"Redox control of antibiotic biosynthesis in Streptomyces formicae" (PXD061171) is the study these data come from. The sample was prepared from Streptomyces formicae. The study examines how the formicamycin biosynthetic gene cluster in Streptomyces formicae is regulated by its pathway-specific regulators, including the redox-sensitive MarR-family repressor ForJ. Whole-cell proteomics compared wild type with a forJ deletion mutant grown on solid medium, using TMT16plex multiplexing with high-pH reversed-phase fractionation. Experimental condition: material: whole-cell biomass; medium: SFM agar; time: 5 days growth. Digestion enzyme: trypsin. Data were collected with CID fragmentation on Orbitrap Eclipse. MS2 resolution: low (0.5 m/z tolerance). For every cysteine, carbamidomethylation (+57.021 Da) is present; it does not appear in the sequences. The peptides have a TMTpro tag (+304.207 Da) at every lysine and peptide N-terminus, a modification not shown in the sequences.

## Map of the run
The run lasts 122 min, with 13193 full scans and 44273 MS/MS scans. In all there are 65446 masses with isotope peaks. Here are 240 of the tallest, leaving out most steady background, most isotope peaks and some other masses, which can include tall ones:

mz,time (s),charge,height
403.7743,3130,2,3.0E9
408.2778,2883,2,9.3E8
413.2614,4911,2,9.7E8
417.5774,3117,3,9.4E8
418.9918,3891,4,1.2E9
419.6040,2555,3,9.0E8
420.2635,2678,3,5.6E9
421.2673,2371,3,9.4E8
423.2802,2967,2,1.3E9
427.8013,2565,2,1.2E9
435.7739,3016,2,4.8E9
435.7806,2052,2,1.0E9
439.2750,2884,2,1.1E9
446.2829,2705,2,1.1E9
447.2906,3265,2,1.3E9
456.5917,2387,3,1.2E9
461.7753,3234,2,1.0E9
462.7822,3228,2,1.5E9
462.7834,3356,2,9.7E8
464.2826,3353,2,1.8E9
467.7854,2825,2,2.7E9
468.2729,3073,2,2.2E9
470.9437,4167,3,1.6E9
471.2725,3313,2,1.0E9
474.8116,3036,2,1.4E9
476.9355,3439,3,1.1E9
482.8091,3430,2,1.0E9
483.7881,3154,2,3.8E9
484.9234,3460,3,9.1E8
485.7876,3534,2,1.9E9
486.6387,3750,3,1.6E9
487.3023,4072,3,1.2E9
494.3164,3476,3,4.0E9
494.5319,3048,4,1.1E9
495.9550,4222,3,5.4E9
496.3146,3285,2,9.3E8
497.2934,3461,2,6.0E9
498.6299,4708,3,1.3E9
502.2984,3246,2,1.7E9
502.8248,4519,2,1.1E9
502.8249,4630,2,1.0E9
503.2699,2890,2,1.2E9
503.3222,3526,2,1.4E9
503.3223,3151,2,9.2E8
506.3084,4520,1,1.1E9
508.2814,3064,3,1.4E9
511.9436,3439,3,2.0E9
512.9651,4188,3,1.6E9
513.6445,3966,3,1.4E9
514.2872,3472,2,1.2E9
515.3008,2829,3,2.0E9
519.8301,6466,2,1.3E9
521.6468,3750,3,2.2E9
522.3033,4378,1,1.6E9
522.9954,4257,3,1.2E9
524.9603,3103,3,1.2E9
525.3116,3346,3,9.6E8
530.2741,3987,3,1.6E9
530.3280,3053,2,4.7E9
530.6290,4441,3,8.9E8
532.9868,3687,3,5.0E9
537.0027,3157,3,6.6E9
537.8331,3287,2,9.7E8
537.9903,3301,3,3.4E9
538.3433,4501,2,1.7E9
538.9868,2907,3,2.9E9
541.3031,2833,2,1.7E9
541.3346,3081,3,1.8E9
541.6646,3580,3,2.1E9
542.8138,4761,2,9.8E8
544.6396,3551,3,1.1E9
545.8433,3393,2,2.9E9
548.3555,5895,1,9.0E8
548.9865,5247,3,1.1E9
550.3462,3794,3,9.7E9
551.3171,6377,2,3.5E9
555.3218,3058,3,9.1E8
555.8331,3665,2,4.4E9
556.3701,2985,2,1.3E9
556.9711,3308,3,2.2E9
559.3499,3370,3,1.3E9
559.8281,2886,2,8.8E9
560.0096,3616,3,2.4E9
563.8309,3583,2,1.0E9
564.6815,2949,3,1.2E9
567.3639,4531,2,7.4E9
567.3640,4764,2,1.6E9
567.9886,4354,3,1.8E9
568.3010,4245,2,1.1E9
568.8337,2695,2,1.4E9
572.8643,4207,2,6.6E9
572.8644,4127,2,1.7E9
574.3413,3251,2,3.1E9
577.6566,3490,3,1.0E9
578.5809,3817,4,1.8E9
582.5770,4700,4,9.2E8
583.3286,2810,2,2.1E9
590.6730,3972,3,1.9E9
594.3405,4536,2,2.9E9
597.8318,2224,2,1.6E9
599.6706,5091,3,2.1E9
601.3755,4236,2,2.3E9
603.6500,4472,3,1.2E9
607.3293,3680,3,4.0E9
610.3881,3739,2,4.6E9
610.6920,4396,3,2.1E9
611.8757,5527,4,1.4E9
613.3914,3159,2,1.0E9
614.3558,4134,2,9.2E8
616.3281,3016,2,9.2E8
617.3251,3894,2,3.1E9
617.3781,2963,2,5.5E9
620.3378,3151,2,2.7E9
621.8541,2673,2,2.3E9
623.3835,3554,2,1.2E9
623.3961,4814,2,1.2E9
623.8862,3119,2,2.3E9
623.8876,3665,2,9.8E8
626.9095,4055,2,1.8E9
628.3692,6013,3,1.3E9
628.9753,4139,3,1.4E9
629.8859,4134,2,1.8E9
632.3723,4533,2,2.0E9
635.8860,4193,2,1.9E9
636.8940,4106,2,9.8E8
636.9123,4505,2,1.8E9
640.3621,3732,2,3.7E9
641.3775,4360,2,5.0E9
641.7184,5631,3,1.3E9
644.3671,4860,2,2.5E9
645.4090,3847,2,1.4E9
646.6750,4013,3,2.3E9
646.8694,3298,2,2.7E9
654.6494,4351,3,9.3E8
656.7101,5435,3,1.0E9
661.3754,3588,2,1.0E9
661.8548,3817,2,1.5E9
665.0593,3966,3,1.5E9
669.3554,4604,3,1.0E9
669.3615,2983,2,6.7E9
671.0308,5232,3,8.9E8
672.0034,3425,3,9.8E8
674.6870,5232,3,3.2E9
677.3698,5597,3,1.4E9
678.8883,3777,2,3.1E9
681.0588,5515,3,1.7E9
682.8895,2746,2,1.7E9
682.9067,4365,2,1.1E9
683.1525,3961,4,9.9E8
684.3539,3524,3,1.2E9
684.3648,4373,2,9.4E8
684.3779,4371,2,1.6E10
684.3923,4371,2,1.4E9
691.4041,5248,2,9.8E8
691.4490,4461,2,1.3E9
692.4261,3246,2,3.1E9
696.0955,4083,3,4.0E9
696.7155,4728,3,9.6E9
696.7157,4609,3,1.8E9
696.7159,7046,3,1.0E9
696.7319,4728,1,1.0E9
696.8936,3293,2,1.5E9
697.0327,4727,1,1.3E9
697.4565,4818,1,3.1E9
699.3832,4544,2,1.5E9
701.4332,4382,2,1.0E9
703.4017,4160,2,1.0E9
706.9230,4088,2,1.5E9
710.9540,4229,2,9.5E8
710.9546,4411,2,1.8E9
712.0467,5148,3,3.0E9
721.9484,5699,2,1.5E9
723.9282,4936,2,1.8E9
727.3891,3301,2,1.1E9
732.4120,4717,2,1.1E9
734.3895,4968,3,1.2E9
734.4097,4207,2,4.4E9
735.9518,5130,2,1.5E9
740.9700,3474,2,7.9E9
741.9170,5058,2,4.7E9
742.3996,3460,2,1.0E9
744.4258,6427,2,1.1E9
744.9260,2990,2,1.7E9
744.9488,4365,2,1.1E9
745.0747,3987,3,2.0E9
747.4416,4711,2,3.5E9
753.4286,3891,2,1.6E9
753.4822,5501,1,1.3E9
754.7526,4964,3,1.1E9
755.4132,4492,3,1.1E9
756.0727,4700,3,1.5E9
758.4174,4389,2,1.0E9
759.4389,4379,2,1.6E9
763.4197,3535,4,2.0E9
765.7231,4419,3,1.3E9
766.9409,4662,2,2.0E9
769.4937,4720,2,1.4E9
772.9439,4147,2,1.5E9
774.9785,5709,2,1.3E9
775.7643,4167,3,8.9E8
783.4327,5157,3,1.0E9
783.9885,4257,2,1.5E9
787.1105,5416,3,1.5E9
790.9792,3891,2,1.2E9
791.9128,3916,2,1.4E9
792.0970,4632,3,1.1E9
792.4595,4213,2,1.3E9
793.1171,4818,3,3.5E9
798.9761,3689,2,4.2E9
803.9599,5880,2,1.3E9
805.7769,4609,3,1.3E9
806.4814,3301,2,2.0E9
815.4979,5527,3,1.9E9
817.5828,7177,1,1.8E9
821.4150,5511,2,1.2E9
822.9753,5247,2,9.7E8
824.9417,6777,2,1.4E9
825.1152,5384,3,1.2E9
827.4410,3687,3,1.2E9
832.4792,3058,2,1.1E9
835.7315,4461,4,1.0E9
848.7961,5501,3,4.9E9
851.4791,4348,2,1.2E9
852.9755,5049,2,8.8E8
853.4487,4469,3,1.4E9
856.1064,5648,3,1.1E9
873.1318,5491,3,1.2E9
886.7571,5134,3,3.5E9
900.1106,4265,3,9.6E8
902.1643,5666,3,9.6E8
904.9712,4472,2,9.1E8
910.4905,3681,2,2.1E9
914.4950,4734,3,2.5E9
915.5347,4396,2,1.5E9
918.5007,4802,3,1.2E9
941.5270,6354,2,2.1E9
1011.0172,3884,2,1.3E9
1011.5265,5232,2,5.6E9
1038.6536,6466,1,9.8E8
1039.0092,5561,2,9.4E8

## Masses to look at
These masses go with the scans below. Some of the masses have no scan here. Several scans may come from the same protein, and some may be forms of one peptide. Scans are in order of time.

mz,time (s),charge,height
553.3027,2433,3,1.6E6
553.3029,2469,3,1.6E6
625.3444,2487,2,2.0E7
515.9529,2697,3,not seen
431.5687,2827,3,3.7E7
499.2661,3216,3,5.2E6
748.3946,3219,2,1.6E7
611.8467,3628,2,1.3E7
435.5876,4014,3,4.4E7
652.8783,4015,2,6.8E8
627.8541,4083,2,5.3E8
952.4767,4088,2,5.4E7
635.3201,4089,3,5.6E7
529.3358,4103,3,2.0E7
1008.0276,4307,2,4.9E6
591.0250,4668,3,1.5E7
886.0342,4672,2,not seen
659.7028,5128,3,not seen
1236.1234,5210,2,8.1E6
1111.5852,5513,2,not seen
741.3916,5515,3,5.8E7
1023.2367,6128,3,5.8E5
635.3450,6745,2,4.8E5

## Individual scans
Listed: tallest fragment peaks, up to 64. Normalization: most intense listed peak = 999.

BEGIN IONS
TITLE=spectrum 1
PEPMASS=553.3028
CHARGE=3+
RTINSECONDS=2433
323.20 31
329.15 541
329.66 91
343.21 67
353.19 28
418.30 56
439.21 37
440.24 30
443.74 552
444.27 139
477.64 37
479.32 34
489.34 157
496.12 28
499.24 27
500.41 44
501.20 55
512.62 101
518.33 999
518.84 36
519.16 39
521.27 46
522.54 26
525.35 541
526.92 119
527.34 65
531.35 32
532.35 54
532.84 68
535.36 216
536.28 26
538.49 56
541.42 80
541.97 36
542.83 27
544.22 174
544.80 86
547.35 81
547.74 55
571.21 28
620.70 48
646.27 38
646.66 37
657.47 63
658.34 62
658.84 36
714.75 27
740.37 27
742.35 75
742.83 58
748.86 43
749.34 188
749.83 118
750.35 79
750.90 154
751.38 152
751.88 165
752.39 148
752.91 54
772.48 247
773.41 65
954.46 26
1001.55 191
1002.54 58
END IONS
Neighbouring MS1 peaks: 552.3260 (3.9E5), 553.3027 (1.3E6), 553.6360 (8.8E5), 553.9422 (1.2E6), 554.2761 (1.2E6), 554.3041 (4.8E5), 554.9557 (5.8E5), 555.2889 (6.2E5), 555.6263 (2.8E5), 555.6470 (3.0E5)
ID: LAPADNDGTRPAR, very high, 99%
From: Beta-glucosidase (KY5_2472c, A0A291Q6S7)
Ions assigned: 443.74 is y8++ or b6++, 329.15 is y6++, 772.48 is y7 or b5, 1001.55 is b7 or y9, 489.34 is b2, 547.35 is prec-H2O+++, 343.21 is y3, 418.30 is b1, 499.24 is y4

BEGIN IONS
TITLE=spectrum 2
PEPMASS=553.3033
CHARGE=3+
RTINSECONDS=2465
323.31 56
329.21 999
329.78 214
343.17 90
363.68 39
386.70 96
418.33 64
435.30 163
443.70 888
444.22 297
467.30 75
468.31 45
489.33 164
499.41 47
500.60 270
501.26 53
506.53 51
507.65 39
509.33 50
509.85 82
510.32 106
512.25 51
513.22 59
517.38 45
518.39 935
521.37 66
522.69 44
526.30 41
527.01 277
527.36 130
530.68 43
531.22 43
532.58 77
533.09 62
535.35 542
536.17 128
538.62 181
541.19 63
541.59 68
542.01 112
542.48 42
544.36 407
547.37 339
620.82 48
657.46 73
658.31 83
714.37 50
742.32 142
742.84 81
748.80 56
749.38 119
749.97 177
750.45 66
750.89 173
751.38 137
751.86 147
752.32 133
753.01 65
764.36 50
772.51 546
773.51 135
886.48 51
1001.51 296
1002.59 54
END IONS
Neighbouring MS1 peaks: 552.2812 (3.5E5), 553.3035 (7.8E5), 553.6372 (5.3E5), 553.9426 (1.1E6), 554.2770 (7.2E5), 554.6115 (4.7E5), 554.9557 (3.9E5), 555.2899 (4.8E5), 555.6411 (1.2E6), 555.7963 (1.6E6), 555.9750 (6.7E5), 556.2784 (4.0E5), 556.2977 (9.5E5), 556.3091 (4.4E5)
The same precursor as scan 1. Shared peaks include that scan's b1, b2, y3, y4 and y6++.
ID: LAPADNDGTRPAR, very high, 99%
From: Beta-glucosidase (KY5_2472c, A0A291Q6S7)
Ions assigned: 329.21 is y6++, 443.70 is y8++ or b6++, 772.51 is b5 or y7, 547.37 is prec-H2O+++, 1001.51 is y9 or b7, 489.33 is b2, 742.32 is b12++, 386.70 is y7++, 343.17 is y3, 658.31 is b10++, 418.33 is b1, 620.82 is y12++, 499.41 is y4

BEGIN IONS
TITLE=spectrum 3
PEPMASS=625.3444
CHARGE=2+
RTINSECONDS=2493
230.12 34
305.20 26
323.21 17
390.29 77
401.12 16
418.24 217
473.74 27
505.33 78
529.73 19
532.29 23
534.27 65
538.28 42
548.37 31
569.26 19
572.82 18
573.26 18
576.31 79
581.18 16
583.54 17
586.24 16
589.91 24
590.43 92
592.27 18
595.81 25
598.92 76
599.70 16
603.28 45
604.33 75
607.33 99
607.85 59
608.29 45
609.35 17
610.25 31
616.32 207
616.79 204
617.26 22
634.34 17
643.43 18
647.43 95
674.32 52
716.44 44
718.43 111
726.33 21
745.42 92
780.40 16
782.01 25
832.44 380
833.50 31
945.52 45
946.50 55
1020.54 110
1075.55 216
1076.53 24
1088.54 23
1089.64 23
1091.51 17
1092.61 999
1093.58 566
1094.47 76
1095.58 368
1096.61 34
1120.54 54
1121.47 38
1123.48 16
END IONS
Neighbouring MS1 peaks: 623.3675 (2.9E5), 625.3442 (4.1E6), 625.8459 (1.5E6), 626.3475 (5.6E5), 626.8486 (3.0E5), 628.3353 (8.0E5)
ID: LSAAANNER, very high, 99%
From: Uncharacterized protein (KY5_1258, A0A291Q452)
Ions assigned: 832.44 is y8 or b6, 418.24 is y3 or b1, 1075.55 is b8, 616.32 is prec-H2O++, 718.43 is b5, 647.43 is b4, 745.42 is y7, 576.31 is b3, 505.33 is b2, 390.29 is a1, 946.50 is b7, 674.32 is y6, 603.28 is y5, 548.37 is a3, 1076.53 is b8 isotope, 532.29 is y4

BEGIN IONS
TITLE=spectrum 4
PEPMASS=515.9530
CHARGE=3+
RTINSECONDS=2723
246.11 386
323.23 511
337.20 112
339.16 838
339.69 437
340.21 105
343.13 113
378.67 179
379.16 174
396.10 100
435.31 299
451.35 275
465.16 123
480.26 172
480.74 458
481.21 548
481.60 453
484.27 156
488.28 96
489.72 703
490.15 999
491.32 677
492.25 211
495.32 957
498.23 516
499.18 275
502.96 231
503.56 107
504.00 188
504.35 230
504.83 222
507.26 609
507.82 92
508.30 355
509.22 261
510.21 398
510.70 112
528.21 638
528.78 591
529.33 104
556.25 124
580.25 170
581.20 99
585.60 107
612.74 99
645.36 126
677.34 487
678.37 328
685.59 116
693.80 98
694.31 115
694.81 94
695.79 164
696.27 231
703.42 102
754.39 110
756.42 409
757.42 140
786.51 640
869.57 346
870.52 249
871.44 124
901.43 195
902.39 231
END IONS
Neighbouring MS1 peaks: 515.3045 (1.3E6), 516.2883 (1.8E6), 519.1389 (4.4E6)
ID: ADPPALPPGGHGR, very high, 99%
From: Alpha-N-acetylglucosaminidase (KY5_2214, A0A291Q6K1)
Ions assigned: 339.16 is y7++, 528.21 is y11++, 677.34 is y7, 756.42 is b5, 510.21 is prec-H2O+++, 869.57 is b6, 435.31 is b6++, 870.52 is b6 isotope, 580.25 is y6, 757.42 is b5 isotope, 396.10 is y8++

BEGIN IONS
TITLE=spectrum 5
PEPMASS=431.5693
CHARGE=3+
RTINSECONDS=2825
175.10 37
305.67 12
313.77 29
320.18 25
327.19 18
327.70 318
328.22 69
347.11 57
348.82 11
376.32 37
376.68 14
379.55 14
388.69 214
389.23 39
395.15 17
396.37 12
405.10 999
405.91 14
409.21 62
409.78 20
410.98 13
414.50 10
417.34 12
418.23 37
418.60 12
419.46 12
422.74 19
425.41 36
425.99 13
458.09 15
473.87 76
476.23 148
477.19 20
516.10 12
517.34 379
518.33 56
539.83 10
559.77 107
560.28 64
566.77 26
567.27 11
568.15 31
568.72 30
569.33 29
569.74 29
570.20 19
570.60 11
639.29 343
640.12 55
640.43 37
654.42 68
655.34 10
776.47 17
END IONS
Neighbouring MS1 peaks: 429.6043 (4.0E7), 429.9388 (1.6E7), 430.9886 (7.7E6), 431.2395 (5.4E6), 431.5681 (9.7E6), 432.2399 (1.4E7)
ID: LVHYEGDR, very high, 99%
From: Beta-galactosidase (KY5_6360c, A0A291QIJ0)
Ions assigned: 517.34 is b2, 639.29 is y5, 327.70 is b3++, 388.69 is y6++, 476.23 is y4, 559.77 is b7++, 473.87 is b5++, 654.42 is b3, 409.21 is b4++, 347.11 is y3, 518.33 is b2 isotope, 640.12 is y5 isotope, 175.10 is y1, 418.23 is b1, 320.18 is y5++, 477.19 is y4 isotope, 655.34 is b3 isotope

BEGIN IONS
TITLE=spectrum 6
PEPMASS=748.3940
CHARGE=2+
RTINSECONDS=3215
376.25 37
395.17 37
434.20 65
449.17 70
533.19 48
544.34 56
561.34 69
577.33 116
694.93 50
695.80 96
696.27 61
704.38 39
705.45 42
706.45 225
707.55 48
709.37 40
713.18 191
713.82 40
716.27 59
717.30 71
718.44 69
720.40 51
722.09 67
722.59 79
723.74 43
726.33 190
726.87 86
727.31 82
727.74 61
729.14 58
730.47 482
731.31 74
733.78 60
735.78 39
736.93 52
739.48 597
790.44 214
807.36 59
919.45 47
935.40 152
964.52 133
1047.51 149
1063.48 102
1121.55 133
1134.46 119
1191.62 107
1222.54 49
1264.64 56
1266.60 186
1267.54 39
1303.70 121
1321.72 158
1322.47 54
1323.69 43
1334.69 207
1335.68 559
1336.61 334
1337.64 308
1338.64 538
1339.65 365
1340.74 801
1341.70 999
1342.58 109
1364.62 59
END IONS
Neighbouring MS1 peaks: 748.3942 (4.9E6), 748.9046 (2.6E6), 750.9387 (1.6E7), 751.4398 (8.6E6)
ID: GSGAETQWTVR, very high, 99%
From: Beta-galactosidase (KY5_6360c, A0A291QIJ0)
Ions assigned: 739.48 is prec-H2O++, 706.45 is b5, 790.44 is y6, 1321.72 is b10, 935.40 is b7, 1047.51 is y9, 1121.55 is b8, 1303.70 is b10-H2O, 1134.46 is y10, 577.33 is b4, 449.17 is b2, 561.34 is y4, 807.36 is b6, 544.34 is y4-NH3, 1222.54 is b9, 707.55 is b5 isotope, 919.45 is y7

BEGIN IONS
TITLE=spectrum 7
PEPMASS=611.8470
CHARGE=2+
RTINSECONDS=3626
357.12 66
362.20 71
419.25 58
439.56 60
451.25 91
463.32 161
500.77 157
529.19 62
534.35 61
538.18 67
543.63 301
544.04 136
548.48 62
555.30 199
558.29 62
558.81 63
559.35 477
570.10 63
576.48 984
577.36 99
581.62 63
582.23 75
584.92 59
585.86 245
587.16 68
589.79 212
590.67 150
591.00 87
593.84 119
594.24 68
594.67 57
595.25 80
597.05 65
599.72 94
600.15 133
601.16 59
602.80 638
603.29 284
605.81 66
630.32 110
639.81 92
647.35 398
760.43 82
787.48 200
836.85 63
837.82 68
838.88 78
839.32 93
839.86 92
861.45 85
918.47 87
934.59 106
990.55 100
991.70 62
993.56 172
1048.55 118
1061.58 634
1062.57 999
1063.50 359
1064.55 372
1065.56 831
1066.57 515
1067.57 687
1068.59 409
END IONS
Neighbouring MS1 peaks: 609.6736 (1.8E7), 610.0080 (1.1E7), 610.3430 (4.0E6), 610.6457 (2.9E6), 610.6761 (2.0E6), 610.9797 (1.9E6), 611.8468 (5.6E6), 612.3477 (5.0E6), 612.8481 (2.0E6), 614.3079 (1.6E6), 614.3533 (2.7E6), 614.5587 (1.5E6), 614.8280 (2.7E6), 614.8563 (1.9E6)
ID: GTIPNFGGR, very high, 99%
From: Alpha-N-acetylglucosaminidase (KY5_2214, A0A291Q6K1)
Ions assigned: 576.48 is b3, 602.80 is prec-H2O++, 647.35 is y6, 787.48 is b5, 463.32 is b2, 1048.55 is b8, 630.32 is y6-NH3, 934.59 is b6, 577.36 is b3 isotope, 861.45 is y8, 760.43 is y7, 362.20 is b1, 558.29 is b3-H2O, 548.48 is a3, 419.25 is y4-NH3

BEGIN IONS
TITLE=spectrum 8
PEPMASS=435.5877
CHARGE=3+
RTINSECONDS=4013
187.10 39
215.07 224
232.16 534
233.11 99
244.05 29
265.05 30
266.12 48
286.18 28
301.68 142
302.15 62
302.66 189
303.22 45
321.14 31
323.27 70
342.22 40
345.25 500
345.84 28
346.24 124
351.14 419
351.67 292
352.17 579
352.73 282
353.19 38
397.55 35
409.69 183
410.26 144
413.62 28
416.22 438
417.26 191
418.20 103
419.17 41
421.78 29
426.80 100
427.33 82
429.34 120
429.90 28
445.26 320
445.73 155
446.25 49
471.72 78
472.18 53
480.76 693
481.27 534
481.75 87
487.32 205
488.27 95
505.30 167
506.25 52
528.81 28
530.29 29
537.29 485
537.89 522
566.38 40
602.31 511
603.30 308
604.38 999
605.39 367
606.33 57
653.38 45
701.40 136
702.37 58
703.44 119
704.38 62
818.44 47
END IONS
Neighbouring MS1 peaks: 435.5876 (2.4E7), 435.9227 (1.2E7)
ID: EAVVDAALGR, very high, 99%
From: Beta-glucosidase (KY5_2472c, A0A291Q6S7)
Ions assigned: 604.38 is b3, 480.76 is b7++, 232.16 is y2, 602.31 is y6, 345.25 is y3, 537.29 is b8++, 416.22 is y4, 351.14 is y7++, 605.39 is b3 isotope, 445.26 is b6++, 215.07 is y2-NH3, 487.32 is y5, 302.66 is b3++, 409.69 is b5++, 505.30 is b2, 301.68 is y6++, 701.40 is y7, 703.44 is b4, 427.33 is y9-H2O++, 704.38 is b4 isotope, 702.37 is y7 isotope, 506.25 is b2 isotope, 818.44 is b5

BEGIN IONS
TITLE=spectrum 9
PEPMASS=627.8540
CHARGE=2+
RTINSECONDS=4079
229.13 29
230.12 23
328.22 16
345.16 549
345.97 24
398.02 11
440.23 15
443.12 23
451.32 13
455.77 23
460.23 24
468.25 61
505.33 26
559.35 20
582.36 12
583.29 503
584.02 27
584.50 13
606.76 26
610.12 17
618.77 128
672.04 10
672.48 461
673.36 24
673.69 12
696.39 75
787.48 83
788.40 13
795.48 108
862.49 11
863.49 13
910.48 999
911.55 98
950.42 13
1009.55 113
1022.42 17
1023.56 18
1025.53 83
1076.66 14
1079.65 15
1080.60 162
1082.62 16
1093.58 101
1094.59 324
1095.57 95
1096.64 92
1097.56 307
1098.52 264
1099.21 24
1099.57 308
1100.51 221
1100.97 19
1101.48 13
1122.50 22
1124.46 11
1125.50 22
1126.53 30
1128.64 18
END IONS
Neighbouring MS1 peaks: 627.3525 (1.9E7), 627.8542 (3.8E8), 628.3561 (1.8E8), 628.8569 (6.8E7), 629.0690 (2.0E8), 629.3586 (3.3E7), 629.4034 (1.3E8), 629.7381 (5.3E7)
ID: YDLVDVAR, very high, 99%
From: Alpha-N-acetylglucosaminidase (KY5_2214, A0A291Q6K1)
Ions assigned: 910.48 is b5, 345.16 is y3, 583.29 is b2, 672.48 is y6, 1080.60 is b7, 618.77 is prec-H2O++, 1009.55 is b6, 795.48 is b4, 911.55 is b5 isotope, 787.48 is y7, 696.39 is b3, 468.25 is b1, 229.13 is y2-NH3, 460.23 is y4, 673.36 is y6 isotope, 788.40 is y7 isotope

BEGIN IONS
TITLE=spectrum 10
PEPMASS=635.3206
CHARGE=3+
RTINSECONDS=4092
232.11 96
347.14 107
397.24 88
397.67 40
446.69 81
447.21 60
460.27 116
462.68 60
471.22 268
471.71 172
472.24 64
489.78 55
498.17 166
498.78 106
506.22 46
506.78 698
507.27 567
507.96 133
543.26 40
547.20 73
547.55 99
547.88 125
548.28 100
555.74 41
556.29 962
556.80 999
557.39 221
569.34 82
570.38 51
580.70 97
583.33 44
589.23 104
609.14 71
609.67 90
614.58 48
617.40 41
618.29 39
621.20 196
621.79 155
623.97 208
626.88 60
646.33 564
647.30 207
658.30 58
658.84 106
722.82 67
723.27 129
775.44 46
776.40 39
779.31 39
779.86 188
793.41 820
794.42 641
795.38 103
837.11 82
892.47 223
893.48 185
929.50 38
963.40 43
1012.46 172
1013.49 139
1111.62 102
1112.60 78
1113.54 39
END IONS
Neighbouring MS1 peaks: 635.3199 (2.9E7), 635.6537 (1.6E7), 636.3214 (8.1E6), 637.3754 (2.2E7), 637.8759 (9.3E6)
ID: TYSNNGAVFGELDGR, very high, 99%
From: Alpha-N-acetylglucosaminidase (KY5_2214, A0A291Q6K1)
Ions assigned: 556.29 is b8++, 793.41 is y7, 506.78 is b7++, 646.33 is y6, 471.22 is b6++, 892.47 is y8, 647.30 is y6 isotope, 779.86 is b12++, 1012.46 is b7, 1013.49 is b7 isotope, 723.27 is b11++, 460.27 is y4, 347.14 is y3, 589.23 is y5, 1111.62 is b8, 232.11 is y2, 397.24 is y7++, 569.34 is b2, 837.11 is b13++, 446.69 is y8++, 1112.60 is b8 isotope, 658.30 is b10++, 775.44 is y7-H2O, 963.40 is y9

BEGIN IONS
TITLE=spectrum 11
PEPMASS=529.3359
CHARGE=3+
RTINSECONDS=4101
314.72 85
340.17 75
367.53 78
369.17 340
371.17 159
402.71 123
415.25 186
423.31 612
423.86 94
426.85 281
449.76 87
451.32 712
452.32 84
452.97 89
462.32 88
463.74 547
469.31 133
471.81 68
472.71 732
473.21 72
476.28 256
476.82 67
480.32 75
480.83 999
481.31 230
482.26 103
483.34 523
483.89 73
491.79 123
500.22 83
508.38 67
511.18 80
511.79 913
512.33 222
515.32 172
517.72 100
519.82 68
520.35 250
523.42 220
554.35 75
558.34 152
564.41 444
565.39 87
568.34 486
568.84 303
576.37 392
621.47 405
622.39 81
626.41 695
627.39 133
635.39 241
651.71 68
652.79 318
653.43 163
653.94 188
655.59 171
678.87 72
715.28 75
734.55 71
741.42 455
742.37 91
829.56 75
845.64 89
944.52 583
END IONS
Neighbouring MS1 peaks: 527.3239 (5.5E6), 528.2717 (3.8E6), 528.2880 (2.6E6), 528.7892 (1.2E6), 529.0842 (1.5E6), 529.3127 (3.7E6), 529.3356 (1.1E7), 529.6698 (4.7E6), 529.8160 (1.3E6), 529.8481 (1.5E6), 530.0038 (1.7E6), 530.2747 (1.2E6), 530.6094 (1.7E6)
ID: HALPEIGLK, high, 85% / EHGLPIAIK, very low, 10%
The fragments do not clearly separate these candidates.
From: Beta-glucosidase (KY5_2472c, A0A291Q6S7)
Ions assigned (best match): 480.83 is y6++, 511.79 is b7++, 451.32 is y1, 626.41 is b3, 483.34 is b6++, 568.34 is b8++, 564.41 is y2, 621.47 is y3, 426.85 is b5++, 523.42 is prec-H2O+++, 627.39 is b3 isotope, 565.39 is y2 isotope, 452.32 is y1 isotope, 622.39 is y3 isotope, 734.55 is y4, 471.81 is y6-H2O++

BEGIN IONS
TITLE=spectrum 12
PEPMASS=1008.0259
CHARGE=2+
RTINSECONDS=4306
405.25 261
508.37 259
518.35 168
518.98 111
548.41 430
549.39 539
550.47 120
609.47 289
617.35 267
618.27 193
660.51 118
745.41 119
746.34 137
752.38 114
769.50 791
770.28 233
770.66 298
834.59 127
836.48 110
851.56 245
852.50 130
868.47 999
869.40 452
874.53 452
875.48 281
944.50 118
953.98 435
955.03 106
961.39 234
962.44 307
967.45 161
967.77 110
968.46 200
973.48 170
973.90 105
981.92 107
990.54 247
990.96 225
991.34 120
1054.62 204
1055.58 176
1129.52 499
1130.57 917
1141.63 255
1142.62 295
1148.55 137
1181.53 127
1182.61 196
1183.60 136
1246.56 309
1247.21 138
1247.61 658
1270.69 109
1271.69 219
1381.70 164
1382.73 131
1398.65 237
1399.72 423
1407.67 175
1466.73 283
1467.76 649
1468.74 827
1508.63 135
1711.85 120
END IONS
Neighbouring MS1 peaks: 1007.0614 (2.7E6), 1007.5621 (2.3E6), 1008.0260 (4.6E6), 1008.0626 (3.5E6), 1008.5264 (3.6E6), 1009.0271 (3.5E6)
ID: no confident match

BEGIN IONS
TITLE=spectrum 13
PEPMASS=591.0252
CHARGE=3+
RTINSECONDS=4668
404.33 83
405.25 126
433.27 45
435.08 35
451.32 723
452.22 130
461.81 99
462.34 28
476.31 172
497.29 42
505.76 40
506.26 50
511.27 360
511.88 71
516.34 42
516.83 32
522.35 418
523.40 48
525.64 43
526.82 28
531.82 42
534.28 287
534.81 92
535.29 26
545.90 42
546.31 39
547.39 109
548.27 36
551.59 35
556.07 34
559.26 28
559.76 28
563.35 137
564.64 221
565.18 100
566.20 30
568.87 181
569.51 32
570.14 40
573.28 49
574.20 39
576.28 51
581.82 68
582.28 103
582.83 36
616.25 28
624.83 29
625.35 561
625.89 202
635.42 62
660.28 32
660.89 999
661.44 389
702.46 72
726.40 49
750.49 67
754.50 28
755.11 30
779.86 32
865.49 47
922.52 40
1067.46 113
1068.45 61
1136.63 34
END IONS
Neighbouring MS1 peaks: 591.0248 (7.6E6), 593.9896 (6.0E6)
ID: GQVLYGVDLAK, very high, 99%
From: DNA primase (dnaG, A0A291Q7T4)
Ions assigned: 660.89 is b10++, 451.32 is y1, 625.35 is b9++, 522.35 is y2, 511.27 is b7++, 568.87 is b8++, 452.22 is y1 isotope, 461.81 is b6++, 702.46 is b4, 750.49 is y4, 635.42 is y3, 523.40 is y2 isotope, 865.49 is b5, 922.52 is b6, 1136.63 is b8

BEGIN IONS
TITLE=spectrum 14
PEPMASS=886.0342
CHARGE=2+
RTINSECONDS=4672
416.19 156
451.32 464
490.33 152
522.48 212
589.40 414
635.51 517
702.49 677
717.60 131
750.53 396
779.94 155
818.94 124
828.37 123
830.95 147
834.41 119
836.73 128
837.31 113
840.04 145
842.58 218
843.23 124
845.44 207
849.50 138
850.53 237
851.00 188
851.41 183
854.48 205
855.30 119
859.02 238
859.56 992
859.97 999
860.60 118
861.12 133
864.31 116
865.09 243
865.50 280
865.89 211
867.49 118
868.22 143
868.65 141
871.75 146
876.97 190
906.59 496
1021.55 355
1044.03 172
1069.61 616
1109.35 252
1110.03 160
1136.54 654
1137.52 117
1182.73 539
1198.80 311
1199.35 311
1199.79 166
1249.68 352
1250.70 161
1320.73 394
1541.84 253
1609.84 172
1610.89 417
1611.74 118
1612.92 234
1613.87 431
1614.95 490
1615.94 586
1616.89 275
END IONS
Same neutral mass as scan 13, at another charge and at about the same time. The peaks in common include that scan's b4, b5, b8, y1, y2, y3 and y4.
ID: GQVLYGVDLAK, very high, 99%
From: DNA primase (dnaG, A0A291Q7T4)
Ions assigned: 702.49 is b4, 1136.54 is b8, 1069.61 is y7, 1182.73 is y8, 635.51 is y3, 906.59 is y6, 451.32 is y1, 589.40 is b3, 750.53 is y4, 1320.73 is b10, 1021.55 is b7, 1249.68 is b9, 865.50 is b5, 522.48 is y2, 876.97 is prec-H2O++, 1250.70 is b9 isotope, 490.33 is b2, 849.50 is y5, 1137.52 is b8 isotope

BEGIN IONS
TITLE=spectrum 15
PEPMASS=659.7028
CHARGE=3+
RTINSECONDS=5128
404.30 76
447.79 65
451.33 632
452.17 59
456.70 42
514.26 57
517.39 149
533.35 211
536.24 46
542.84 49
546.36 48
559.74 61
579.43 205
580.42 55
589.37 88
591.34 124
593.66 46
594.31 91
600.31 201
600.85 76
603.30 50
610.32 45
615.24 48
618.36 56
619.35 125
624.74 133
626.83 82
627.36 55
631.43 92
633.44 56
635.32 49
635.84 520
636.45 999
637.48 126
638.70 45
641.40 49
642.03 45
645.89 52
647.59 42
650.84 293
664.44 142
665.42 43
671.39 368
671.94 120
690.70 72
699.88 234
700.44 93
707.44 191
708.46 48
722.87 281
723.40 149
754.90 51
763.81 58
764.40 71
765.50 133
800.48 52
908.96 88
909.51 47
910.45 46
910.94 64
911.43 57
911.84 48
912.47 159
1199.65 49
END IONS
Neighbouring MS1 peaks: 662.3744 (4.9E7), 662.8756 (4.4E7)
ID: VIFTFDGDAAGQK, very high, 99%
From: DNA primase (dnaG, A0A291Q7T4)
Ions assigned: 636.45 is y3, 451.33 is y1, 635.84 is b9++, 671.39 is b10++, 699.88 is b11++, 533.35 is y8++, 579.43 is y2, 600.31 is b8++, 707.44 is y4, 912.47 is b5, 517.39 is b2, 664.44 is b3, 765.50 is b4, 637.48 is y3 isotope, 619.35 is y3-NH3, 591.34 is b8-H2O++, 626.83 is b9-H2O++, 404.30 is b1, 452.17 is y1 isotope, 514.26 is b6++, 618.36 is y3-H2O, 580.42 is y2 isotope, 754.90 is b12-H2O++, 1199.65 is b8, 542.84 is b7++, 708.46 is y4 isotope, 665.42 is b3 isotope

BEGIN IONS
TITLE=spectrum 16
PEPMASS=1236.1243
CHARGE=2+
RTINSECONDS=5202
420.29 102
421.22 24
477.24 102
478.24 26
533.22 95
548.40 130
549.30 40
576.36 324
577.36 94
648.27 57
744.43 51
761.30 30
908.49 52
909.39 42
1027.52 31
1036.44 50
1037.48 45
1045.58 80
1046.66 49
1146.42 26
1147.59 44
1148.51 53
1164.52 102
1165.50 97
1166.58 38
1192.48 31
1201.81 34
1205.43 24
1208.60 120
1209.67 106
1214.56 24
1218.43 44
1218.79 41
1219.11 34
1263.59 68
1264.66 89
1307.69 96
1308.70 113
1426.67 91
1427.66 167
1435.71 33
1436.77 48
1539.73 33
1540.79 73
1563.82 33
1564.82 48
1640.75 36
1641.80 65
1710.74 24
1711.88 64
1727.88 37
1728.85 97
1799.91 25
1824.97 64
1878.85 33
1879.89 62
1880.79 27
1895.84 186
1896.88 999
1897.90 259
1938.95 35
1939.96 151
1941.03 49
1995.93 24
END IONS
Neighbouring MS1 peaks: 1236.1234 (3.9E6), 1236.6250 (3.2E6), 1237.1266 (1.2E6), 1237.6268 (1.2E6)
ID: DGVPASTLYVQQFIDNDER, very high, 99%
From: 23S rRNA (Guanosine-2'-O-)-methyltransferase rlmB (KY5_3729c, A0A291QB86)
Ions assigned: 576.36 is b3, 1895.84 is y16, 548.40 is a3, 1208.60 is b9, 1209.67 is b9 isotope, 420.29 is b1, 1164.52 is y9, 477.24 is b2, 1307.69 is b10, 533.22 is y4, 577.36 is b3 isotope, 1426.67 is y11, 1045.58 is b8, 1263.59 is y10, 648.27 is y5, 908.49 is y7, 744.43 is b5, 1036.44 is y8, 1046.66 is b8 isotope, 1147.59 is y9-NH3, 1727.88 is y14, 1640.75 is y13, 1938.95 is b15, 1878.85 is y16-NH3, 1563.82 is b12, 1539.73 is y12, 1435.71 is b11, 1027.52 is b8-H2O, 761.30 is y6, 1146.42 is y9-H2O, 478.24 is b2 isotope, 421.22 is b1 isotope, 1710.74 is y14-NH3

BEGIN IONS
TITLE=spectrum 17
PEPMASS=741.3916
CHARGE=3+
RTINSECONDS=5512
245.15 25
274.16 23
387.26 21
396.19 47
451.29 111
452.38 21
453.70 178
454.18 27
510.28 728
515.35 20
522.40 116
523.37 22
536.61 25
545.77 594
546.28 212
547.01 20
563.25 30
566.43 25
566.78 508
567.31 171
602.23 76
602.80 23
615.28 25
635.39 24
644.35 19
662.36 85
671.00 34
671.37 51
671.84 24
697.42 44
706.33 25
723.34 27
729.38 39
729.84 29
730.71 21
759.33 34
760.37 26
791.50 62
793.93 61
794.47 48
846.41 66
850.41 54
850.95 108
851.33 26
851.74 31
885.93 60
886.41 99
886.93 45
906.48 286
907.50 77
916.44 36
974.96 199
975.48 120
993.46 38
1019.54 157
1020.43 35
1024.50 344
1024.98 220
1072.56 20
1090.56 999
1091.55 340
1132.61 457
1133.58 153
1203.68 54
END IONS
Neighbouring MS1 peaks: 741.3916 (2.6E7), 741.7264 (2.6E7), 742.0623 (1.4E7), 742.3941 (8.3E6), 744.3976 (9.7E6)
ID: GGGSVEDLLPFSDEQLVR, very high, 99%
From: Exodeoxyribonuclease 7 large subunit (xseA, A0A291QFH6)
Ions assigned: 1090.56 is y9, 510.28 is b8++, 545.77 is y9++, 566.78 is b9++, 1132.61 is b9, 1024.50 is b17++, 1091.55 is y9 isotope, 906.48 is b7, 974.96 is b16++, 453.70 is b7++, 1019.54 is b8, 1133.58 is b9 isotope, 662.36 is b5, 907.50 is b7 isotope, 602.23 is y10++, 846.41 is y7, 791.50 is b6, 1203.68 is y10, 993.46 is y8, 1020.43 is b8 isotope, 759.33 is y6, 563.25 is b4, 274.16 is y2, 387.26 is y3, 1072.56 is y9-H2O, 515.35 is y4

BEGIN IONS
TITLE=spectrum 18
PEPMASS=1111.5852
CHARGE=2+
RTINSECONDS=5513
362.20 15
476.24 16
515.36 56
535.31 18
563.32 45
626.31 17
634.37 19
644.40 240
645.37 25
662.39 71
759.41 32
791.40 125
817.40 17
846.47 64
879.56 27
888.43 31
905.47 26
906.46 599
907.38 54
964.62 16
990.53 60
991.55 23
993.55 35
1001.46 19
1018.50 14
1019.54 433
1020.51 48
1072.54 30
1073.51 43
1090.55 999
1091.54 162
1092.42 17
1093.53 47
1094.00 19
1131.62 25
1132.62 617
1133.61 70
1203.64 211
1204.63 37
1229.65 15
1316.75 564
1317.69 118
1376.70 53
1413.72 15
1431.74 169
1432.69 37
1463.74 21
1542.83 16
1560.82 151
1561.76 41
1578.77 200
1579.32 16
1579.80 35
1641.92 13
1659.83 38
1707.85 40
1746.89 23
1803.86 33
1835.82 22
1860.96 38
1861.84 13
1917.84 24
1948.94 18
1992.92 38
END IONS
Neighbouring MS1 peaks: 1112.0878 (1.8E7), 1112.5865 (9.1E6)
Same neutral mass as scan 17, in a different charge state and at about the same time. Shared peaks include scan 17's b8, b9, y4, y6, y7, y8, y9 and y10.
ID: GGGSVEDLLPFSDEQLVR, very high, 99%
From: Exodeoxyribonuclease 7 large subunit (xseA, A0A291QFH6)
Ions assigned: 1090.55 is y9, 1132.62 is b9, 906.46 is b7, 1316.75 is y11, 1019.54 is b8, 644.40 is y5 or b5-H2O, 1203.64 is y10, 1578.77 is b13, 1431.74 is y12, 1091.54 is y9 isotope, 1560.82 is y13, 791.40 is b6, 1317.69 is y11 isotope, 662.39 is b5, 1133.61 is b9 isotope, 846.47 is y7, 515.36 is y4, 907.38 is b7 isotope, 1376.70 is b11, 1020.51 is b8 isotope, 563.32 is b4, 1073.51 is y9-NH3, 1561.76 is y13 isotope, 1707.85 is b14, 1860.96 is y17, 1659.83 is y14, 1432.69 is y12 isotope, 1204.63 is y10 isotope, 993.55 is y8, 1803.86 is y16, 759.41 is y6, 888.43 is b7-H2O, 1072.54 is y9-H2O, 1746.89 is y15, 1835.82 is b15, 1463.74 is b12, 1948.94 is b16, 476.24 is b3, 1542.83 is y13-H2O, 1229.65 is b10, 362.20 is b1, 1413.72 is y12-H2O, 1861.84 is y17 isotope

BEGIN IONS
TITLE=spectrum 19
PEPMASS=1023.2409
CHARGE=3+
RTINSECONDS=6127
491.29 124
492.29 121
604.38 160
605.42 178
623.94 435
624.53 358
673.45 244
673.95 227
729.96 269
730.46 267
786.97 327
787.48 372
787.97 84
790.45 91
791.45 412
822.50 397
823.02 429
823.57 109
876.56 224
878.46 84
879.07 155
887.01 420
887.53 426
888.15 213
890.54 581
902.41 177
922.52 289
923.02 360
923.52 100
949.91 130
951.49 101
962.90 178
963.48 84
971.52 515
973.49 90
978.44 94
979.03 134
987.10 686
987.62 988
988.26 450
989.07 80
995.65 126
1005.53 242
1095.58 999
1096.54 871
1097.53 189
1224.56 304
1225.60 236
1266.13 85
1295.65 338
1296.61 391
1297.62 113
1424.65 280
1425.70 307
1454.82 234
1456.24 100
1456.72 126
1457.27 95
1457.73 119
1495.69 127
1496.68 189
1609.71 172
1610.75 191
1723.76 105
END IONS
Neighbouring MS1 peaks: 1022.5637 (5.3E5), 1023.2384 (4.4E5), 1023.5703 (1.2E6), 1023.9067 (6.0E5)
ID: KAPLLDVLNAEAEPSAEELFFR, high, 90%
From: Uncharacterized protein (KY5_4965, A0A291QEV2)
Ions assigned: 1095.58 is y9, 1096.54 is y9 isotope, 987.10 is b13++, 623.94 is b6++, 887.01 is b11++, 822.50 is b10++, 787.48 is b9++, 923.02 is b12++, 1295.65 is y11, 1425.70 is y12 isotope, 1224.56 is y10, 1424.65 is y12, 729.96 is b8++, 673.45 is b7++, 1225.60 is y10 isotope, 1610.75 is y14 isotope, 1609.71 is y14, 1495.69 is y13, 790.45 is b2-H2O

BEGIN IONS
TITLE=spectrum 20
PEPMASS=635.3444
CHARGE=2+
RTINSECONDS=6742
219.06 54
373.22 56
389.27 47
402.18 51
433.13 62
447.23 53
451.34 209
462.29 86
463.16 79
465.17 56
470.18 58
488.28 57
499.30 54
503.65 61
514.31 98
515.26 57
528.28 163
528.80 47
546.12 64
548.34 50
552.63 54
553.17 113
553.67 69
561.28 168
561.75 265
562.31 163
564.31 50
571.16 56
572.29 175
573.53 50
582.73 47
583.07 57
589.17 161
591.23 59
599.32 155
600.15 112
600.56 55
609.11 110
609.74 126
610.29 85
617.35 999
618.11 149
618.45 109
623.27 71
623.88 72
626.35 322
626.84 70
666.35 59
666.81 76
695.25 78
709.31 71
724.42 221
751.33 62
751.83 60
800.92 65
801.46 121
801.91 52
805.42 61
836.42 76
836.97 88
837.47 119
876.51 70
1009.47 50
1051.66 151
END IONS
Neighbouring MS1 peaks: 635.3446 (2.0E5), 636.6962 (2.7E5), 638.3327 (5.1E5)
ID: not identified

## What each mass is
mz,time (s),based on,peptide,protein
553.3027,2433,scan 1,LAPADNDGTRPAR,Beta-glucosidase (A0A291Q6S7)
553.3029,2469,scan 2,LAPADNDGTRPAR,Beta-glucosidase (A0A291Q6S7)
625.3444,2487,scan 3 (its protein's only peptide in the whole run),LSAAANNER,Uncharacterized protein (A0A291Q452) (rests on one peptide)
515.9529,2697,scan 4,ADPPALPPGGHGR,Alpha-N-acetylglucosaminidase (A0A291Q6K1)
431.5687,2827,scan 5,LVHYEGDR,Beta-galactosidase (A0A291QIJ0)
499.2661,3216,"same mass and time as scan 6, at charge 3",GSGAETQWTVR,Beta-galactosidase (A0A291QIJ0)
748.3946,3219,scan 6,GSGAETQWTVR,Beta-galactosidase (A0A291QIJ0)
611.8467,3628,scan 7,GTIPNFGGR,Alpha-N-acetylglucosaminidase (A0A291Q6K1)
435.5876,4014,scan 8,EAVVDAALGR,Beta-glucosidase (A0A291Q6S7)
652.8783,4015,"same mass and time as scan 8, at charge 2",EAVVDAALGR,Beta-glucosidase (A0A291Q6S7)
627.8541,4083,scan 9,YDLVDVAR,Alpha-N-acetylglucosaminidase (A0A291Q6K1)
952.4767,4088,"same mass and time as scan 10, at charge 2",TYSNNGAVFGELDGR,Alpha-N-acetylglucosaminidase (A0A291Q6K1)
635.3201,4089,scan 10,TYSNNGAVFGELDGR,Alpha-N-acetylglucosaminidase (A0A291Q6K1)
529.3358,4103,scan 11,HALPEIGLK,Beta-glucosidase (A0A291Q6S7)
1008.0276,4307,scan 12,not assigned,-
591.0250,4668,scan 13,GQVLYGVDLAK,dnaG
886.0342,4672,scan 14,GQVLYGVDLAK,dnaG
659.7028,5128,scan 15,VIFTFDGDAAGQK,dnaG
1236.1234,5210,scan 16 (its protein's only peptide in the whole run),DGVPASTLYVQQFIDNDER,23S rRNA (Guanosine-2'-O-)-methyltransferase rlmB (A0A291QB86) (rests on one peptide)
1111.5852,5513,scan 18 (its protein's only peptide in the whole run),GGGSVEDLLPFSDEQLVR,xseA (rests on one peptide)
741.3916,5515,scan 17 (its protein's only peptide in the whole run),GGGSVEDLLPFSDEQLVR,xseA (rests on one peptide)
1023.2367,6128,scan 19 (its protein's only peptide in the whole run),KAPLLDVLNAEAEPSAEELFFR,Uncharacterized protein (A0A291QEV2) (rests on one peptide)
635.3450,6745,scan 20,not assigned,-

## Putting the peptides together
- Scans 1, 2, 8 and 11: 3 peptides of Beta-glucosidase (KY5_2472c, A0A291Q6S7). These scans cover residues 17-26, 45-53 and 742-754 of its 817 residues.
- Scans 4, 7, 9 and 10: 4 peptides of Alpha-N-acetylglucosaminidase (KY5_2214, A0A291Q6K1). These scans cover residues 403-411, 562-569, 751-763 and 862-876 of its 1043 residues.
- Scans 5 and 6: 2 peptides of Beta-galactosidase (KY5_6360c, A0A291QIJ0). These scans cover residues 440-447 and 640-650 of its 958 residues.
- Scans 13, 14 and 15: 2 peptides of DNA primase (dnaG, A0A291Q7T4). These scans cover residues 244-254 and 311-323 of its 632 residues.